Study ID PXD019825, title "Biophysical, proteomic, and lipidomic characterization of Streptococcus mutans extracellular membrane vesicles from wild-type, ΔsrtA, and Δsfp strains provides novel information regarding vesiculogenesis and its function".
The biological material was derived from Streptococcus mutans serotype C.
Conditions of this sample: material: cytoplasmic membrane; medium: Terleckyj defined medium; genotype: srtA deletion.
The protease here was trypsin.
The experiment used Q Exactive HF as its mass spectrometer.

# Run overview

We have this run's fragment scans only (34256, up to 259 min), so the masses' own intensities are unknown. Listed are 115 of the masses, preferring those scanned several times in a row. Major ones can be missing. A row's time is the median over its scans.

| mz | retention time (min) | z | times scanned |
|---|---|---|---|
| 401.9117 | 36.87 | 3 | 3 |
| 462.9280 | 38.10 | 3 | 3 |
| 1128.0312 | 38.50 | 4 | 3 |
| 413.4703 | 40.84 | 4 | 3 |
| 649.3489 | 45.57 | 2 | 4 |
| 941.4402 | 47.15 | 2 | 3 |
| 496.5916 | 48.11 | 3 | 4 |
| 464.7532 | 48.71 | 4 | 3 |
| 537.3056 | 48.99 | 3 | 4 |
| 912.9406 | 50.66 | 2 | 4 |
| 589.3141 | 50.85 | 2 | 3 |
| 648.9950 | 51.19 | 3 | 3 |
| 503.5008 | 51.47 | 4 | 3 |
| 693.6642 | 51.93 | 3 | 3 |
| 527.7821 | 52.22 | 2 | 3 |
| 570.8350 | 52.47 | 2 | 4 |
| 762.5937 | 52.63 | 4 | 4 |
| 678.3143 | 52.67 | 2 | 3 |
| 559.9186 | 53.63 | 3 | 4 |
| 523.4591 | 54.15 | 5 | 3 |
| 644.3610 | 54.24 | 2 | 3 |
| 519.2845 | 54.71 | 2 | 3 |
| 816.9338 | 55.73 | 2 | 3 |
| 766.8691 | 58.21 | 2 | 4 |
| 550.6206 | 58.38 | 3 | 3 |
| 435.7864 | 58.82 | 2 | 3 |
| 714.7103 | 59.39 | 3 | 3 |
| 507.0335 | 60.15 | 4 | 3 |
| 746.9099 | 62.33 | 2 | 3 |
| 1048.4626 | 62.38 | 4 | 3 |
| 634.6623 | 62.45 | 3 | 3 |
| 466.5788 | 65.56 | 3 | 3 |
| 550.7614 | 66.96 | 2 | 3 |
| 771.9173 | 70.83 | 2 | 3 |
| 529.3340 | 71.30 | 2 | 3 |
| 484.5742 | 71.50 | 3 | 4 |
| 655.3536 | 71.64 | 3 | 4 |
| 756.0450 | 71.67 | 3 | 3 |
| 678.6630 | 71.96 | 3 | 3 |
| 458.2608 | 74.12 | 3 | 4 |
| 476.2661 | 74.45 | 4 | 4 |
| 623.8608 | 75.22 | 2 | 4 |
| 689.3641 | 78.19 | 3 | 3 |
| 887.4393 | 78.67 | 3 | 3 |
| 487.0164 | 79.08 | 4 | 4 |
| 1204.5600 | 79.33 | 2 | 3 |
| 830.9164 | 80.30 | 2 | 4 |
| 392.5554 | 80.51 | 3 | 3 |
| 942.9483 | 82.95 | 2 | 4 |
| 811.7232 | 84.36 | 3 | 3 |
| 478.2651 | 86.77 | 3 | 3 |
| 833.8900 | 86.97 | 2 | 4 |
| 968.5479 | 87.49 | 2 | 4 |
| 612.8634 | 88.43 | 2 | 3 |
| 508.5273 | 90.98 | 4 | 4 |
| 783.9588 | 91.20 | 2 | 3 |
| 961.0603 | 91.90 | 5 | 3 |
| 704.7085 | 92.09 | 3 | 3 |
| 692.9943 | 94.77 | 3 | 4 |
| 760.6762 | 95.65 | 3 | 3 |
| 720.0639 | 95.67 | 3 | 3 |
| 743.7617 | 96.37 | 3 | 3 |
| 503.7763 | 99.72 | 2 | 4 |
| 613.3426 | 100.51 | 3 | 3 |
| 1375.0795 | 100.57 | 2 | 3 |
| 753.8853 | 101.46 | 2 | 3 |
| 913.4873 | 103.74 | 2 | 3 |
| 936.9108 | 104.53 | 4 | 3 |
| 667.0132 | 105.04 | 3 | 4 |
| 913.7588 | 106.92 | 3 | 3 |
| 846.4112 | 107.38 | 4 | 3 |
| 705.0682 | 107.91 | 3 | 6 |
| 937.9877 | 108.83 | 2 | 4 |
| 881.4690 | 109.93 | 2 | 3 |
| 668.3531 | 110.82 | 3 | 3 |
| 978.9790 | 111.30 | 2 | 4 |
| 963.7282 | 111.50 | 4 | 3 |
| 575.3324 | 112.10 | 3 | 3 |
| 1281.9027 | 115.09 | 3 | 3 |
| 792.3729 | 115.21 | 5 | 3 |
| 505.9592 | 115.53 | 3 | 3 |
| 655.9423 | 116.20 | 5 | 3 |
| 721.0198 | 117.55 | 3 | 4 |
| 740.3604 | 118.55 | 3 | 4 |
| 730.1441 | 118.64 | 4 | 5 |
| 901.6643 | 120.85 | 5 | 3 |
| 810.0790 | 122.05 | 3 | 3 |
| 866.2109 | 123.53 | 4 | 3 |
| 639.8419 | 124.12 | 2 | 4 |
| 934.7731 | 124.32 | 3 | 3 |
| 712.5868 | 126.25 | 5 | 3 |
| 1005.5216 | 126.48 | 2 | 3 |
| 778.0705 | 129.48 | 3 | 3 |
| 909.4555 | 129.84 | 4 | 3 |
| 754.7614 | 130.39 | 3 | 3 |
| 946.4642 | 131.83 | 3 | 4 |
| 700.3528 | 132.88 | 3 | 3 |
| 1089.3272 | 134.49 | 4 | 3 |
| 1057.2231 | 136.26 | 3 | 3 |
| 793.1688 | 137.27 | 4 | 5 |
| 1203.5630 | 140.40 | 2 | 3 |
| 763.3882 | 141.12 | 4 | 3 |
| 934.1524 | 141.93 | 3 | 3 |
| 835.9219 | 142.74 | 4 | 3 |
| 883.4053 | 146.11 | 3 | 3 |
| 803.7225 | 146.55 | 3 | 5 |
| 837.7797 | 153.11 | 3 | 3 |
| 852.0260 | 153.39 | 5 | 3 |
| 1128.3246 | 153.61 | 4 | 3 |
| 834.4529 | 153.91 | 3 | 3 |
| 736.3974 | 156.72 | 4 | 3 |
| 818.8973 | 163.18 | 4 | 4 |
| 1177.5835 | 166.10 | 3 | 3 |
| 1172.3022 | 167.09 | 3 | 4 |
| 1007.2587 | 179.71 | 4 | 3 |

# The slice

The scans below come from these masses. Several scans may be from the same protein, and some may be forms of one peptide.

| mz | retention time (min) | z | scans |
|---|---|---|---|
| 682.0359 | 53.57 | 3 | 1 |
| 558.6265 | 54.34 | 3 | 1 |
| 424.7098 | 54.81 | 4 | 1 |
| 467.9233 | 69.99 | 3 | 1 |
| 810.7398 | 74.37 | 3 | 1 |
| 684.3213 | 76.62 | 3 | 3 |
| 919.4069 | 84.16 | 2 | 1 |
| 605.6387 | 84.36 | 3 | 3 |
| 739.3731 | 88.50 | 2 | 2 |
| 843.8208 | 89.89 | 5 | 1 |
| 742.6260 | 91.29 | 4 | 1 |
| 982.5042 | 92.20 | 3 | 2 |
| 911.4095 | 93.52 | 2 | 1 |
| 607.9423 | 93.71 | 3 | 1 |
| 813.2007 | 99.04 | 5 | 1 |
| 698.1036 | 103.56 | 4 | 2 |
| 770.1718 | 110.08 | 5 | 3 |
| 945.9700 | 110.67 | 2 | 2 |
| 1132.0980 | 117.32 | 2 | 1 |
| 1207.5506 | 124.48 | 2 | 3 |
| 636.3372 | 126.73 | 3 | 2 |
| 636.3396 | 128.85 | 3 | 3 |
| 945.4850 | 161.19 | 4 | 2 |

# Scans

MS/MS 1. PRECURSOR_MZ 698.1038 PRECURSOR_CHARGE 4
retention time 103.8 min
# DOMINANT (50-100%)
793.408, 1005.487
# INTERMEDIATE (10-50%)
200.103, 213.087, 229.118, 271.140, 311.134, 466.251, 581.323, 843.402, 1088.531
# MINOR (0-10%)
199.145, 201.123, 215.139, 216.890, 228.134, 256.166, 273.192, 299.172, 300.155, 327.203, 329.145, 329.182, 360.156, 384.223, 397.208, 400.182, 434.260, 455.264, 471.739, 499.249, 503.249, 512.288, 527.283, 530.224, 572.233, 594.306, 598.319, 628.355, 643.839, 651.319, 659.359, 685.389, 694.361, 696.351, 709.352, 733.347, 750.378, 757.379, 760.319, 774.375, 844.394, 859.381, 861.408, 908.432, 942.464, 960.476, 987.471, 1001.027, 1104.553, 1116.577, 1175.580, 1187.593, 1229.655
Ranked matches:
1. ALAQAGFDSVQVVEAQAVPDPDFSTVK (prob. 0.99)
Interpreted peaks:
199.145	int. VV
200.103	int. AQ
201.123	int. TV
213.087	int. PD
228.134	int. VQ
229.118	int. VE
256.166	b3
271.140	int. AQA
299.172	int. QAV
300.155	int. VEA
311.134	int. EAQ-18
327.203	int. VQV
329.145	int. EAQ
360.156	int. PDF
384.223	b4
397.208	y7(2+)
400.182	int. EAQA
434.260	y4
455.264	b5
503.249	y9(2+)
512.288	b6
572.233	int. PDPDF
581.323	y5
659.359	b7
696.351	y6
774.375	b8
793.408	y7
843.402	b9-18
844.394	b9-17
861.408	b9
908.432	y8
942.464	b10-18
960.476	b10
987.471	y9-18
1005.487	y9
1088.531	b11
1104.553	y10
1175.580	y11
1187.593	b12

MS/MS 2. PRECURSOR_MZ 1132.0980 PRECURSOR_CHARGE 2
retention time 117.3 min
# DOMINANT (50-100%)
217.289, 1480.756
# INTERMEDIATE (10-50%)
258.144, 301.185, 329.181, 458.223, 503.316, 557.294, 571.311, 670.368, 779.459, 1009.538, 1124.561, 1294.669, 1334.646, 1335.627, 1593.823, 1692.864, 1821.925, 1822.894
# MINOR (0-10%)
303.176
Ranked matches: unidentified

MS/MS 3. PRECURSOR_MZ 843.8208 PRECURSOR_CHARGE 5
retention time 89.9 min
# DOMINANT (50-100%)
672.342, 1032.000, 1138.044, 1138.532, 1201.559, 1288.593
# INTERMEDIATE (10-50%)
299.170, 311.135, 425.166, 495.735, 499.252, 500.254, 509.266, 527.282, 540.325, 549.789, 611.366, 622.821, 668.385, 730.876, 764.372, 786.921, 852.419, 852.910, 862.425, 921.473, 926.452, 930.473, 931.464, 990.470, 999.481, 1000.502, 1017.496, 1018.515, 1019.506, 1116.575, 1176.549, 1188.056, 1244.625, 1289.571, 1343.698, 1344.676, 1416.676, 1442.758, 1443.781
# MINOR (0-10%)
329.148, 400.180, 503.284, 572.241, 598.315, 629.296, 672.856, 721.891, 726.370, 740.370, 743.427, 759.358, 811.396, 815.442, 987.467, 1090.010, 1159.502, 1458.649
Ranked matches:
1. RALAQAGFDSVQVVEAQAVPDPDFSTVKSPNPENQEAFR (prob. 0.99)
Interpreted peaks:
299.170	int. QAV
400.180	int. EAQA
425.166	int. PDPD
495.735	y8(2+)
500.254	b10-18(2+)
509.266	b10(2+)
540.325	b5
549.789	b11-18(2+)
611.366	b6
622.821	b12(2+)
668.385	b7
721.891	b14(2+)
764.372	y6
815.442	b8
852.419	y15(2+)
921.473	b18(2+)
930.473	b9
990.470	y8
999.481	b10-18
1000.502	b10-17
1017.496	b10
1032.000	y18(2+)
1116.575	b11
1138.044	y20(2+)
1201.559	y10
1244.625	b12
1288.593	y11
1343.698	b13
1416.676	y12
1442.758	b14

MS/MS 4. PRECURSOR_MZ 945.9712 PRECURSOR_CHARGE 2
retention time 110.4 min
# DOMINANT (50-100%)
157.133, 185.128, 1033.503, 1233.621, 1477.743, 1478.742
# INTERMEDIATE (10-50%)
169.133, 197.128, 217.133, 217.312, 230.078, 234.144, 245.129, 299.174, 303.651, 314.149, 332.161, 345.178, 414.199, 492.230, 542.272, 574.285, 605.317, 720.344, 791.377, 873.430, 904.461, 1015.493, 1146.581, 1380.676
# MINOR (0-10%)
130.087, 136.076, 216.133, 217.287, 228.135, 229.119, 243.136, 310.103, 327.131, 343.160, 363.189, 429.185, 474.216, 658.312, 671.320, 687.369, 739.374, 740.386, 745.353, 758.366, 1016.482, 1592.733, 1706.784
Ranked matches:
1. AINDPFSIELADLEESK (prob. 0.99)
Interpreted peaks:
130.087	y1-17
157.133	a2
185.128	b2
216.133	y2-18
217.133	int. PF-28
228.135	int. IN
229.119	int. DL
230.078	int. ND
234.144	y2
243.136	int. IE
245.129	int. PF
299.174	b3
314.149	int. PFS-18
327.131	int. NDP
332.161	int. PFS
343.160	int. IND
345.178	y3-18
363.189	y3
414.199	b4
474.216	y4-18
492.230	y4
574.285	int. PFSIE
605.317	y5
658.312	b6
687.369	int. PFSIEL
720.344	y6
739.374	y13(2+)
745.353	b7
791.377	y7
904.461	y8
1015.493	y9-18
1016.482	y9-17
1033.503	y9
1146.581	y10
1233.621	y11
1380.676	y12
1477.743	y13
1478.742	y13 iso1
1706.784	y15

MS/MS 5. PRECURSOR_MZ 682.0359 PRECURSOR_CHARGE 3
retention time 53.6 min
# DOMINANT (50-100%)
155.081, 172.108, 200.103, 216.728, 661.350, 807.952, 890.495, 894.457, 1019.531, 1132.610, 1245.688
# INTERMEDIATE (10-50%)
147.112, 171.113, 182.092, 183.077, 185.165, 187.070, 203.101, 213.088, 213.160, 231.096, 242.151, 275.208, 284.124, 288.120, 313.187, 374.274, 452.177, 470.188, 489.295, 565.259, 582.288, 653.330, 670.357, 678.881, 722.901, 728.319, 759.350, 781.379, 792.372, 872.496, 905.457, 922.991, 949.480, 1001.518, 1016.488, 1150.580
Ranked matches:
1. QATEGLAQLIETKGDDVKK (prob. 0.99)
Interpreted peaks:
147.112	y1
171.113	int. GL
172.108	a2
182.092	b2-18
183.077	b2-17
187.070	int. EG
200.103	b2
203.101	int. TE-28
213.088	int. TE-18
231.096	int. TE
275.208	y2
284.124	b3-17
288.120	int. TEG
313.187	int. LAQ
374.274	y3
470.188	b5-17
489.295	y4
582.288	b6-18
653.330	b7-18
661.350	y6
678.881	y12-17(2+)
722.901	y13(2+)
781.379	b8-18
807.952	y15(2+)
872.496	y8-18
890.495	y8
894.457	b9-18
922.991	y17(2+)
949.480	b18(2+)
1001.518	y9-18
1019.531	y9
1132.610	y10
1245.688	y11

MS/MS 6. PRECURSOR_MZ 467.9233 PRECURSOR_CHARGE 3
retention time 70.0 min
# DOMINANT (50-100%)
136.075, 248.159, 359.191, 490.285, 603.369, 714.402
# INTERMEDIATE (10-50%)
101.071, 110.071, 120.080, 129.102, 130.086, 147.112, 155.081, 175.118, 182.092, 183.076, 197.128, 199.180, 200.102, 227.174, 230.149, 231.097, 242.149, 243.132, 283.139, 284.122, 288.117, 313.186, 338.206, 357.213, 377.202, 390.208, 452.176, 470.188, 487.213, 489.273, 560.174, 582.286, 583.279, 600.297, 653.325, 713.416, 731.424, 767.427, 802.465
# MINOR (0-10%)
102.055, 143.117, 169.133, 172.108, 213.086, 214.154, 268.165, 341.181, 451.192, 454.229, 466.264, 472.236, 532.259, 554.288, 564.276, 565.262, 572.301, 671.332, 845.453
Relative to scan 5, the neutral mass is about 642.34 Da lighter. Shared peaks include that scan's b2 and y1. Moved by the same mass: that scan's y8 to 248.159 (y2 here), y9 to 377.202 (y3 here), y10 to 490.285 (y4 here).
Ranked matches:
1. QATEGLAQLIETK (prob. 0.99)
Interpreted peaks:
101.071	a1
102.055	imm(E)
129.102	y1-18
130.086	y1-17
147.112	y1
172.108	a2
182.092	b2-18
183.076	b2-17
199.180	int. LI-28
200.102	b2
213.086	int. TE-18
214.154	int. QL-28
227.174	int. LI
230.149	y2-18
231.097	int. TE
242.149	int. QL
243.132	int. IE
248.159	y2
283.139	b3-18
284.122	b3-17
288.117	int. TEG
313.186	int. LAQ
357.213	y6-18(2+)
359.191	y3-18
377.202	y3
470.188	b5-17
487.213	b5
490.285	y4
572.301	a6
582.286	b6-18
600.297	b6
603.369	y5
653.325	b7-18
671.332	b7
713.416	y6-18
714.402	y6-17
731.424	y6
802.465	y7

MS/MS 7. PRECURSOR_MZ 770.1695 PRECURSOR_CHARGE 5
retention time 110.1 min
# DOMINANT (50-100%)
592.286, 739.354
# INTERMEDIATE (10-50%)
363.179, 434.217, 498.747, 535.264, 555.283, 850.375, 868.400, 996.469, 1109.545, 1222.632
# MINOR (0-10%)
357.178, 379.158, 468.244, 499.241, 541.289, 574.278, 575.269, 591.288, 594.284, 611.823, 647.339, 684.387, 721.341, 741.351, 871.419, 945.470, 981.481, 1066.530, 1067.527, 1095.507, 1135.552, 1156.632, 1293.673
Ranked matches:
1. LPDYLHQELLAMDEKTKEDAFYTNLEFGTAGMR (prob. 0.90)
Interpreted peaks:
357.178	int. NLE
363.179	y3
379.158	int. YTN
434.217	y4
498.747	b8(2+)
535.264	y5
555.283	b9(2+)
574.278	y6-18
575.269	y6-17
592.286	y6
611.823	b10(2+)
647.339	b11(2+)
721.341	y7-18
739.354	y7
850.375	y8-18
868.400	y8
981.481	y9
996.469	b8
1095.507	y10
1109.545	b9
1135.552	b19(2+)
1222.632	b10
1293.673	b11

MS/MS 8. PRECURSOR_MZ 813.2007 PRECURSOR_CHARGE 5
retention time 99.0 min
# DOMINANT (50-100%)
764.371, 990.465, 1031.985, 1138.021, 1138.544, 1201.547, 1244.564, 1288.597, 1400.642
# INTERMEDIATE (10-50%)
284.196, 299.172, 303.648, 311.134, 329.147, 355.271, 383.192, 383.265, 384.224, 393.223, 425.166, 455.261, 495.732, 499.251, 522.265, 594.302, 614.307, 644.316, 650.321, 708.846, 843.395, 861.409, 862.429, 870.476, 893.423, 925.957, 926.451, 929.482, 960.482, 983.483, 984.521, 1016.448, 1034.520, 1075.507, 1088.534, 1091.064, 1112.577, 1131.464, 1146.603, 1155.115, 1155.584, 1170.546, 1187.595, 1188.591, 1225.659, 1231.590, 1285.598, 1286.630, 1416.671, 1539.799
Ranked matches:
1. ALAQAGFDSVQVVEAQAVPDPDFSTVKSPNPENQEAFR with an M+3 precursor (prob. 0.90)
2. ALAQAGFDSVQVVEAQ(deam)AVPDPDFSTVKSPNPENQEAFR with an M+2 precursor (prob. 0.05)
The extra dalton could be deamidation or an isotope peak.
Interpreted peaks (top candidate):
299.172	int. QAV
311.134	int. EAQ-18
329.147	int. EAQ
383.192	int. AVPD
384.224	b4
393.223	y3
425.166	int. PDPD
455.261	b5
495.732	y8(2+)
522.265	y4
650.321	y5
708.846	y12(2+)
764.371	y6
843.395	b9-18
861.409	b9
893.423	y7
925.957	y16(2+)
926.451	y16(2+) iso1
960.482	b10
983.483	y17(2+)
990.465	y8
1031.985	y18(2+)
1088.534	b11
1138.021	y20(2+)
1187.595	b12
1188.591	b12 iso1
1201.547	y10
1288.597	y11
1416.671	y12

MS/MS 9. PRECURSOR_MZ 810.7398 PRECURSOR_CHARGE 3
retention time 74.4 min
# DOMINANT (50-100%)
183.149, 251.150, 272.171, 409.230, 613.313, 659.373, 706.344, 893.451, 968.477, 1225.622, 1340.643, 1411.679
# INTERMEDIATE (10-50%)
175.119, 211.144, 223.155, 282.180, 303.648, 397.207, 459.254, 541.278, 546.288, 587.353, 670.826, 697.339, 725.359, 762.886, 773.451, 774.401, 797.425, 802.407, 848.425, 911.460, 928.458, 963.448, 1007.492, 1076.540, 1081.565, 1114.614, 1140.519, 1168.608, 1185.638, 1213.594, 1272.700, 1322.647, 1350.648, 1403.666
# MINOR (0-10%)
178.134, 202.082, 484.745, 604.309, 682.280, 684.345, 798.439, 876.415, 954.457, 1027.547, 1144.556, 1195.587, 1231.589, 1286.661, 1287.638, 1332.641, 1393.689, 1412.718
Ranked matches:
1. HLGTFAGIMVTASHNPAPFNGYK (prob. 0.90)
Interpreted peaks:
223.155	a2
251.150	b2
684.345	b7
725.359	y6
797.425	b8
876.415	y8-17
893.451	y8
928.458	b9
1007.492	y9
1027.547	b10
1144.556	y10
1213.594	y11-18
1231.589	y11
1286.661	b13
1403.666	y13

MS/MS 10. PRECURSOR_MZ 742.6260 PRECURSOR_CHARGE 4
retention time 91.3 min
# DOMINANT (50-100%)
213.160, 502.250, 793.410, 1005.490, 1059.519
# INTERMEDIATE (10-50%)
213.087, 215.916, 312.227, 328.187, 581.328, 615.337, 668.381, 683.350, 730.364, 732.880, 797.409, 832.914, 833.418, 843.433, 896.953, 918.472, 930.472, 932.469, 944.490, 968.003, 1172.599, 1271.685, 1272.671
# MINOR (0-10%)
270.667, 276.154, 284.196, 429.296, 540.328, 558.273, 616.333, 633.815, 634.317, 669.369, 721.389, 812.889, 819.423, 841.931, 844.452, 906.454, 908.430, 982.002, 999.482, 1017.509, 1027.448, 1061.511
Ranked matches: unidentified

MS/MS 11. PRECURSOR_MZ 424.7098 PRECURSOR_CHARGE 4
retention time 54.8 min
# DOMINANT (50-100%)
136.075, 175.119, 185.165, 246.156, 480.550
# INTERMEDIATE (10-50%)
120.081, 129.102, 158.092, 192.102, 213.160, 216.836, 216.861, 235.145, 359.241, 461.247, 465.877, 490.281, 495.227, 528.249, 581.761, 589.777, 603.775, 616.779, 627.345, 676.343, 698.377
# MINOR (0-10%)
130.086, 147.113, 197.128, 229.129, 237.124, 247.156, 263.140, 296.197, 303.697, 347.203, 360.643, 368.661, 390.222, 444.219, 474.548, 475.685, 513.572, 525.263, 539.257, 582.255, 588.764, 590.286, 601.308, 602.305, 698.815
Ranked matches: no confident match

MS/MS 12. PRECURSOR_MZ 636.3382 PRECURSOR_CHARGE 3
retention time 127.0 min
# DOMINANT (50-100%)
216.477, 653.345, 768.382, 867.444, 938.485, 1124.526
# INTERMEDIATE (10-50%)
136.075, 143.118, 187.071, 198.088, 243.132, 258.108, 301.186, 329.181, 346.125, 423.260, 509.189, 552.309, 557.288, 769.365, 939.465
Ranked matches: none found

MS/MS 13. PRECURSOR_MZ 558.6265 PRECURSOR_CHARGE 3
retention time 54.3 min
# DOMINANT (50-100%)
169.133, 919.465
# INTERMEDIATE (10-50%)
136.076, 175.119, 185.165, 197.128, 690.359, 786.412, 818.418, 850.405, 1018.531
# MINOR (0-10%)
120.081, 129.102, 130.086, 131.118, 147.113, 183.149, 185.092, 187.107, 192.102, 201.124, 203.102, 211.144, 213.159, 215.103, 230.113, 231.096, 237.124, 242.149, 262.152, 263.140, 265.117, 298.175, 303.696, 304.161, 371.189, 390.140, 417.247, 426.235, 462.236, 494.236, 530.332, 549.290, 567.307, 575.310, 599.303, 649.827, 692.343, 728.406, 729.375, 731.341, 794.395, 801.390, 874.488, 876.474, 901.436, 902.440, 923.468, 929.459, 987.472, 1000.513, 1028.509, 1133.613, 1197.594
Ranked matches:
1. IVYTPLHGTGEM(ox)LAR (prob. 0.99)
Interpreted peaks:
136.076	imm(Y)
175.119	y1
185.165	a2
213.159	b2
462.236	y9-64(2+)
494.236	y9(2+)
567.307	y11-64(2+)
599.303	y11(2+)
649.827	y12(2+)
692.343	y6
786.412	y8-64
850.405	y8
923.468	y9-64
987.472	y9
1197.594	y11

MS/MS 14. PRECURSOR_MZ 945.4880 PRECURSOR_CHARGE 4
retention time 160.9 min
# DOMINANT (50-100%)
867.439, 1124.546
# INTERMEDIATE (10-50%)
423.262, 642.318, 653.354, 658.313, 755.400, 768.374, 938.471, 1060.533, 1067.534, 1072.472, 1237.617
Ranked matches: no reliable match

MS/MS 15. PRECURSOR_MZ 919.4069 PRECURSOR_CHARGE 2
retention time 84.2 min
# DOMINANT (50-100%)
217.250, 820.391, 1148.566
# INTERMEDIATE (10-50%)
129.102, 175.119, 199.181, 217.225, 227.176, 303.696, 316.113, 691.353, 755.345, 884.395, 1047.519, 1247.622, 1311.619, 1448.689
Ranked matches:
1. EDAFYTNLEFGTAGM(ox)R (prob. 0.90)
Interpreted peaks:
175.119	y1
316.113	b3
691.353	y7-64
755.345	y7
820.391	y8-64
884.395	y8
1047.519	y10-64
1148.566	y11-64

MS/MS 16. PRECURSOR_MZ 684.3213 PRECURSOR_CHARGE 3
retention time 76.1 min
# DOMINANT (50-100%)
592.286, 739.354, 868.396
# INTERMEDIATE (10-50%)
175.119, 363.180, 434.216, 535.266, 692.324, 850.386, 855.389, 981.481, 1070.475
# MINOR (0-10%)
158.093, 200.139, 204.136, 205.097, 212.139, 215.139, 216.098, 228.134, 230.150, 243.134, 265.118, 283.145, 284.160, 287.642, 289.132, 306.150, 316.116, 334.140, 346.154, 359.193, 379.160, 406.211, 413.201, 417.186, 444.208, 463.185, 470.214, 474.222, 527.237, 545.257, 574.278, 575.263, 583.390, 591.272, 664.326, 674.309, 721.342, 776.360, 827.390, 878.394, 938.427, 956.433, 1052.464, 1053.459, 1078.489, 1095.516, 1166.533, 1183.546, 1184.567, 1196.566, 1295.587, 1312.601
Relative to scan 7, the neutral mass is about 1795.87 Da lighter. Recurring here: scan 7's y3, y4, y5, y6, y7, y8, y9 and y10.
Ranked matches:
1. TKEDAFYTNLEFGTAGMR (prob. 0.99)
Interpreted peaks:
158.093	y1-17
175.119	y1
200.139	int. NL-28
205.097	int. FG
212.139	b2-18
215.139	int. LE-28
216.098	int. TN
228.134	int. NL
230.150	b2
243.134	int. LE
265.118	int. YT
287.642	y6-18(2+)
289.132	y2-17
316.116	int. EDA
334.140	int. DAF
346.154	y3-17
359.193	b3
363.180	y3
379.160	int. YTN
417.186	y4-17
434.216	y4
444.208	int. KEDA
474.222	b4
535.266	y5
545.257	b5
574.278	y6-18
575.263	y6-17
592.286	y6
664.326	a6
674.309	b6-18
692.324	b6
721.342	y7-18
739.354	y7
827.390	a7
850.386	y8-18
855.389	b7
868.396	y8
938.427	b8-18
956.433	b8
981.481	y9
1052.464	b9-18
1053.459	b9-17
1070.475	b9
1078.489	y10-17
1095.516	y10
1166.533	b10-17
1196.566	y11
1295.587	b11-17
1312.601	b11

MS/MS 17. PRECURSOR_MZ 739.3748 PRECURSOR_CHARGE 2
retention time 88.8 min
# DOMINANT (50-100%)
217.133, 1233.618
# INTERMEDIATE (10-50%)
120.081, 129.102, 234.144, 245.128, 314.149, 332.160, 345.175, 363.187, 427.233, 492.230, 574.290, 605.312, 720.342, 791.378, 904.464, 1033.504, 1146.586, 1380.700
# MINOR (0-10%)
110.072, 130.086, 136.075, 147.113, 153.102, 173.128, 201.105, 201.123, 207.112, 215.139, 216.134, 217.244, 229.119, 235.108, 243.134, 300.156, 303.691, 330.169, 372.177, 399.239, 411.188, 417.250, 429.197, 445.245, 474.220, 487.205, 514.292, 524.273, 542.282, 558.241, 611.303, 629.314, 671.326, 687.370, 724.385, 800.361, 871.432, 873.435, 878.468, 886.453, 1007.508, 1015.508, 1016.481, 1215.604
Relative to scan 4, the neutral mass is about 413.19 Da lighter. Shared peaks include scan 4's y5, y6, y7, y8, y9, y10, y11 and y12. Shifted by that mass: that scan's b7 to 332.160 (b3 here).
Ranked matches:
1. PFSIELADLEESK (prob. 0.99)
Interpreted peaks:
120.081	imm(F)
129.102	y1-18
130.086	y1-17
147.113	y1
173.128	int. SI-28
201.123	int. SI
207.112	int. FS-28
215.139	int. IE-28
216.134	y2-18
217.133	a2
229.119	int. DL
234.144	y2
235.108	int. FS
243.134	int. IE
245.128	b2
300.156	int. LAD
314.149	b3-18
332.160	b3
345.175	y3-18
363.187	y3
372.177	int. LEE
417.250	a4
427.233	b4-18
429.197	int. ELAD
445.245	b4
474.220	y4-18
487.205	int. DLEE
492.230	y4
574.290	b5
605.312	y5
687.370	b6
720.342	y6
791.378	y7
873.435	b8
886.453	y8-18
904.464	y8
1016.481	y9-17
1033.504	y9
1146.586	y10
1215.604	y11-18
1233.618	y11
1380.700	y12

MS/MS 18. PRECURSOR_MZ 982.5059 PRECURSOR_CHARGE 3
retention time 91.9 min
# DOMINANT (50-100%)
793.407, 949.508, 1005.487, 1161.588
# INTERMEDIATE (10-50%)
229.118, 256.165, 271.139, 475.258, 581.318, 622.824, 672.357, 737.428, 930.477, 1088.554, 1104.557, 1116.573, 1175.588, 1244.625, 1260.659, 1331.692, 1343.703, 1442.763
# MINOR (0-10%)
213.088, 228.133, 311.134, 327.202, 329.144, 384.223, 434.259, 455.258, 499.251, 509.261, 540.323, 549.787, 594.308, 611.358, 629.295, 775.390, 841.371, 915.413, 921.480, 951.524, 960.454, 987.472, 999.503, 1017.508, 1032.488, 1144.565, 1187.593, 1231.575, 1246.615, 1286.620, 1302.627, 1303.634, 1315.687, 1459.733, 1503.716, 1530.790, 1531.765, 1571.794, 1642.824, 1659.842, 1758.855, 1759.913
Compared with scan 1, this peptide measures about 156.11 Da heavier. Shared peaks include that scan's y4, y5, y7, y9, y10 and y11. Moved by the same mass: scan 1's b4 to 540.323 (b5 here), b8 to 930.477 (b9 here), b9 to 1017.508 (b10 here), b10 to 1116.573 (b11 here), b11 to 1244.625 (b12 here).
Ranked matches:
1. RALAQAGFDSVQVVEAQAVPDPDFSTVK (prob. 0.99)
Interpreted peaks:
213.088	int. PD
228.133	int. VQ
229.118	int. VE
256.165	int. ALA
271.139	int. AQA
311.134	int. EAQ-18
327.202	int. VQV
329.144	int. EAQ
384.223	int. ALAQ
434.259	y4
509.261	b10(2+)
540.323	b5
549.787	b11-18(2+)
581.318	y5
611.358	b6
622.824	b12(2+)
672.357	b13(2+)
775.390	y7-18
793.407	y7
921.480	b18(2+)
930.477	b9
987.472	y9-18
999.503	b10-18
1005.487	y9
1017.508	b10
1104.557	y10
1116.573	b11
1175.588	y11
1244.625	b12
1286.620	y12-17
1303.634	y12
1343.703	b13
1442.763	b14
1503.716	y14
1571.794	b15
1642.824	b16

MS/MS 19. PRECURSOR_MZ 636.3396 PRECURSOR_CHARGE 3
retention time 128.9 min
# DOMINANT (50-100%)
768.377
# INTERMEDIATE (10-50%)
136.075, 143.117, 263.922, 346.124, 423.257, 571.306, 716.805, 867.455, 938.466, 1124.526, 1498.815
Ranked matches: not identified

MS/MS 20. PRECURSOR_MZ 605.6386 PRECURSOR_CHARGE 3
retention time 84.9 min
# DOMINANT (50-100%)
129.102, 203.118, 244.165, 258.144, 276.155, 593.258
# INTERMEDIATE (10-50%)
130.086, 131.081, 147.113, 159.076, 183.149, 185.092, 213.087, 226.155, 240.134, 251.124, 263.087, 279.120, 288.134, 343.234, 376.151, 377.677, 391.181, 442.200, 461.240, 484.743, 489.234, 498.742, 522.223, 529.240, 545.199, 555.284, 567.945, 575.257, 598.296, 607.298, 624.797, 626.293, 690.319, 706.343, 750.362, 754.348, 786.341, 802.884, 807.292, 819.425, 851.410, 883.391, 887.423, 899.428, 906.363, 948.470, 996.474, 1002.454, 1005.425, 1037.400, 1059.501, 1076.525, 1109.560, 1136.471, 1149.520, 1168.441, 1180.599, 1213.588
Compared with scan 7, this peptide measures about 2031.92 Da lighter. Shared peaks include scan 7's b8, b8(2+), b9 and b9(2+).
Ranked matches:
1. LPDYLHQELLAMDEK (prob. 0.99)
Interpreted peaks:
129.102	y1-18
130.086	y1-17
147.113	y1
183.149	a2
185.092	int. PD-28
213.087	int. PD
258.144	y2-18
276.155	y2
376.151	int. PDY
391.181	y3
461.240	a4
489.234	b4
498.742	b8(2+)
522.223	y4
529.240	int. DYLH
555.284	b9(2+)
567.945	y14(3+)
593.258	y5
598.296	y10-18(2+)
607.298	y10(2+)
626.293	int. PDYLH
706.343	y6
754.348	int. PDYLHQ
802.884	y13(2+)
819.425	y7
851.410	y14(2+)
948.470	y8
996.474	b8
1059.501	y9-17
1076.525	y9
1109.560	b9
1213.588	y10
Probable co-eluting peptide: GTFMMVFDHYEDVPK, charge 3, m/z 605.94; its peaks: b2 159.076, y2 244.165, y3 343.234, y6 750.362, y7 887.423, y8 1002.454, y9 1149.520

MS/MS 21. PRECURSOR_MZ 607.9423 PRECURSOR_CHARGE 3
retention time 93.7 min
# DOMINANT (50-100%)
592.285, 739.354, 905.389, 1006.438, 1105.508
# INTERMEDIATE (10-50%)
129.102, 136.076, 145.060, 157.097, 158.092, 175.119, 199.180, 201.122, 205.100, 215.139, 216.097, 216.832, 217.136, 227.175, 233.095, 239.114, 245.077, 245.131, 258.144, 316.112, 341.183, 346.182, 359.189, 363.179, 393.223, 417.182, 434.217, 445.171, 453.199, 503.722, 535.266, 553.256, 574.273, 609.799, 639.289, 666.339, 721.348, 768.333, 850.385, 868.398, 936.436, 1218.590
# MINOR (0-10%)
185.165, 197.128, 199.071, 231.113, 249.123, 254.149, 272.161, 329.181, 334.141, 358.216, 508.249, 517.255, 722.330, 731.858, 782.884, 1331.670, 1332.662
Against scan 15, the neutral mass is about 15.99 Da lighter. The peaks in common include scan 15's b3 and y1. Shifted by that mass: that scan's y7 to 739.354, y8 to 868.398.
Ranked matches:
1. EDAFYTNLEFGTAGMR (prob. 0.99)
Interpreted peaks:
136.076	imm(Y)
158.092	y1-17
175.119	y1
245.077	b2
316.112	b3
329.181	int. TNL
334.141	int. DAF
363.179	y3
434.217	y4
445.171	b4-18
517.255	y5-18
535.266	y5
574.273	y6-18
592.285	y6
721.348	y7-18
722.330	y7-17
739.354	y7
850.385	y8-18
868.398	y8
Probable co-eluting peptide: SGLTMLIVTHEMDFAR, charge 3, m/z 607.64; its peaks: b2 145.060, b3 258.144, b4 359.189, y3 393.223, y4 508.249, y5 639.289, y6 768.333, y7 905.389, y8 1006.438, y9 1105.508, y10 1218.590, y11 1331.670

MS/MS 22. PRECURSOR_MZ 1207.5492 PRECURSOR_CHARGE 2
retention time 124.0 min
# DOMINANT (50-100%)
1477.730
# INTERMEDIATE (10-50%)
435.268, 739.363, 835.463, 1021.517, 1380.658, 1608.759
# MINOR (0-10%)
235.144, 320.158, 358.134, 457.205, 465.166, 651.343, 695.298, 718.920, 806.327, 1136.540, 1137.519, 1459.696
Ranked matches:
1. VYGEDGGQMPPFDADALTDFIR (prob. 0.90)
Interpreted peaks:
235.144	a2
320.158	b3
358.134	int. DGGQ
435.268	y3
457.205	int. PPFD
651.343	y5
739.363	y13(2+)
806.327	b8
835.463	y7
1021.517	y9
1136.540	y10
1380.658	y12
1459.696	y13-18
1477.730	y13
1608.759	y14

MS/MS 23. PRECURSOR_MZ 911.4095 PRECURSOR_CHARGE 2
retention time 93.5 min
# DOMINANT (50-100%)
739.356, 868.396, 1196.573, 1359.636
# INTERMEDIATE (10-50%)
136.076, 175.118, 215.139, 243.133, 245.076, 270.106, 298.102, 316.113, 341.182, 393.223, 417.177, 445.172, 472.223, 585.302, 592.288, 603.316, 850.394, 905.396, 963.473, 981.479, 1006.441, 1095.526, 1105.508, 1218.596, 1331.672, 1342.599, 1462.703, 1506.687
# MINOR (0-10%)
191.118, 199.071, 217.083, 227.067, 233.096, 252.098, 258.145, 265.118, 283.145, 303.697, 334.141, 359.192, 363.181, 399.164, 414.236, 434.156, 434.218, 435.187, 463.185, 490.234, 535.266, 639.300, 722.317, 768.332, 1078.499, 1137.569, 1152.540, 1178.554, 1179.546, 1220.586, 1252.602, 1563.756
Same neutral mass as scan 21, at another charge and at about the same time. The peaks in common include that scan's b3, y1, y3, y4, y5, y6, y7 and y8.
Ranked matches:
1. EDAFYTNLEFGTAGMR (prob. 0.99)
Interpreted peaks:
136.076	imm(Y)
175.118	y1
215.139	int. LE-28
217.083	a2
227.067	b2-18
243.133	int. LE
245.076	b2
265.118	int. YT
298.102	b3-18
316.113	b3
334.141	int. DAF
363.181	y3
434.218	y4
435.187	a4
445.172	b4-18
463.185	b4
535.266	y5
592.288	y6
739.356	y7
850.394	y8-18
868.396	y8
963.473	y9-18
981.479	y9
1078.499	y10-17
1095.526	y10
1178.554	y11-18
1179.546	y11-17
1196.573	y11
1342.599	y12-17
1359.636	y12
Probable co-eluting peptide: SGLTMLIVTHEMDFAR, charge 2, m/z 910.96; its peaks: b3 258.145, b4 359.192, y3 393.223, b5 490.234, b6 603.316, y6 768.332, y7 905.396, y8 1006.441, y9 1105.508, y10 1218.596, y11 1331.672, y13 1563.756

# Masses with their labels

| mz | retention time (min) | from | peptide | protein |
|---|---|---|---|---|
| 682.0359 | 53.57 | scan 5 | QATEGLAQLIETKGDDVKK | Phosphoglucomutase (A0AAX1K4R5) |
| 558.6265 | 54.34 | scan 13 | IVYTPLHGTGEM(ox)LAR | Phosphoglucomutase (A0AAX1K4R5) |
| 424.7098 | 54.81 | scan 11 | unlabelled | - |
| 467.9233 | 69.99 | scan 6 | QATEGLAQLIETK | Phosphoglucomutase (A0AAX1K4R5) |
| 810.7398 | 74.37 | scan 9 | HLGTFAGIMVTASHNPAPFNGYK | Phosphoglucomutase (A0AAX1K4R5) |
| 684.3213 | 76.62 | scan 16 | TKEDAFYTNLEFGTAGMR | Phosphoglucomutase (A0AAX1K4R5) |
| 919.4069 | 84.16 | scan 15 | EDAFYTNLEFGTAGM(ox)R | Phosphoglucomutase (A0AAX1K4R5) |
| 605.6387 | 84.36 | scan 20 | LPDYLHQELLAMDEK | Phosphoglucomutase (A0AAX1K4R5) |
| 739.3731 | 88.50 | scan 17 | PFSIELADLEESK | Phosphoglucomutase (A0AAX1K4R5) |
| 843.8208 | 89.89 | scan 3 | RALAQAGFDSVQVVEAQAVPDPDFSTVKSPNPENQEAFR | Phosphoglucomutase (A0AAX1K4R5) |
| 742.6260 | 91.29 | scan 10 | unlabelled | - |
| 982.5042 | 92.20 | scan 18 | RALAQAGFDSVQVVEAQAVPDPDFSTVK | Phosphoglucomutase (A0AAX1K4R5) |
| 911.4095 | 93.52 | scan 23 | EDAFYTNLEFGTAGMR | Phosphoglucomutase (A0AAX1K4R5) |
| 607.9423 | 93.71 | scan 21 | EDAFYTNLEFGTAGMR | Phosphoglucomutase (A0AAX1K4R5) |
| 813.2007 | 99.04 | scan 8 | ALAQAGFDSVQVVEAQAVPDPDFSTVKSPNPENQEAFR with an M+3 precursor | Phosphoglucomutase (A0AAX1K4R5) |
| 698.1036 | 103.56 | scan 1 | ALAQAGFDSVQVVEAQAVPDPDFSTVK | Phosphoglucomutase (A0AAX1K4R5) |
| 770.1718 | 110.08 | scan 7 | LPDYLHQELLAMDEKTKEDAFYTNLEFGTAGMR | Phosphoglucomutase (A0AAX1K4R5) |
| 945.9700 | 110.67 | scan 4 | AINDPFSIELADLEESK | Phosphoglucomutase (A0AAX1K4R5) |
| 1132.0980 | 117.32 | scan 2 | unlabelled | - |
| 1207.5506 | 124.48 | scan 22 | VYGEDGGQMPPFDADALTDFIR | Phosphoglucomutase (A0AAX1K4R5) |
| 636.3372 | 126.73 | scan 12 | unlabelled | - |
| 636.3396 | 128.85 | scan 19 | unlabelled | - |
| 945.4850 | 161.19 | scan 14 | unlabelled | - |

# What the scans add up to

- Scans 1, 3, 4, 5, 6, 7, 8, 9, 13, 15, 16, 17, 18, 20, 21, 22 and 23: 15 peptides of Phosphoglucomutase (IGS65_002860, A0AAX1K4R5). These scans cover residues 16-48, 65-83, 132-193 and 232-285 of its 571 residues.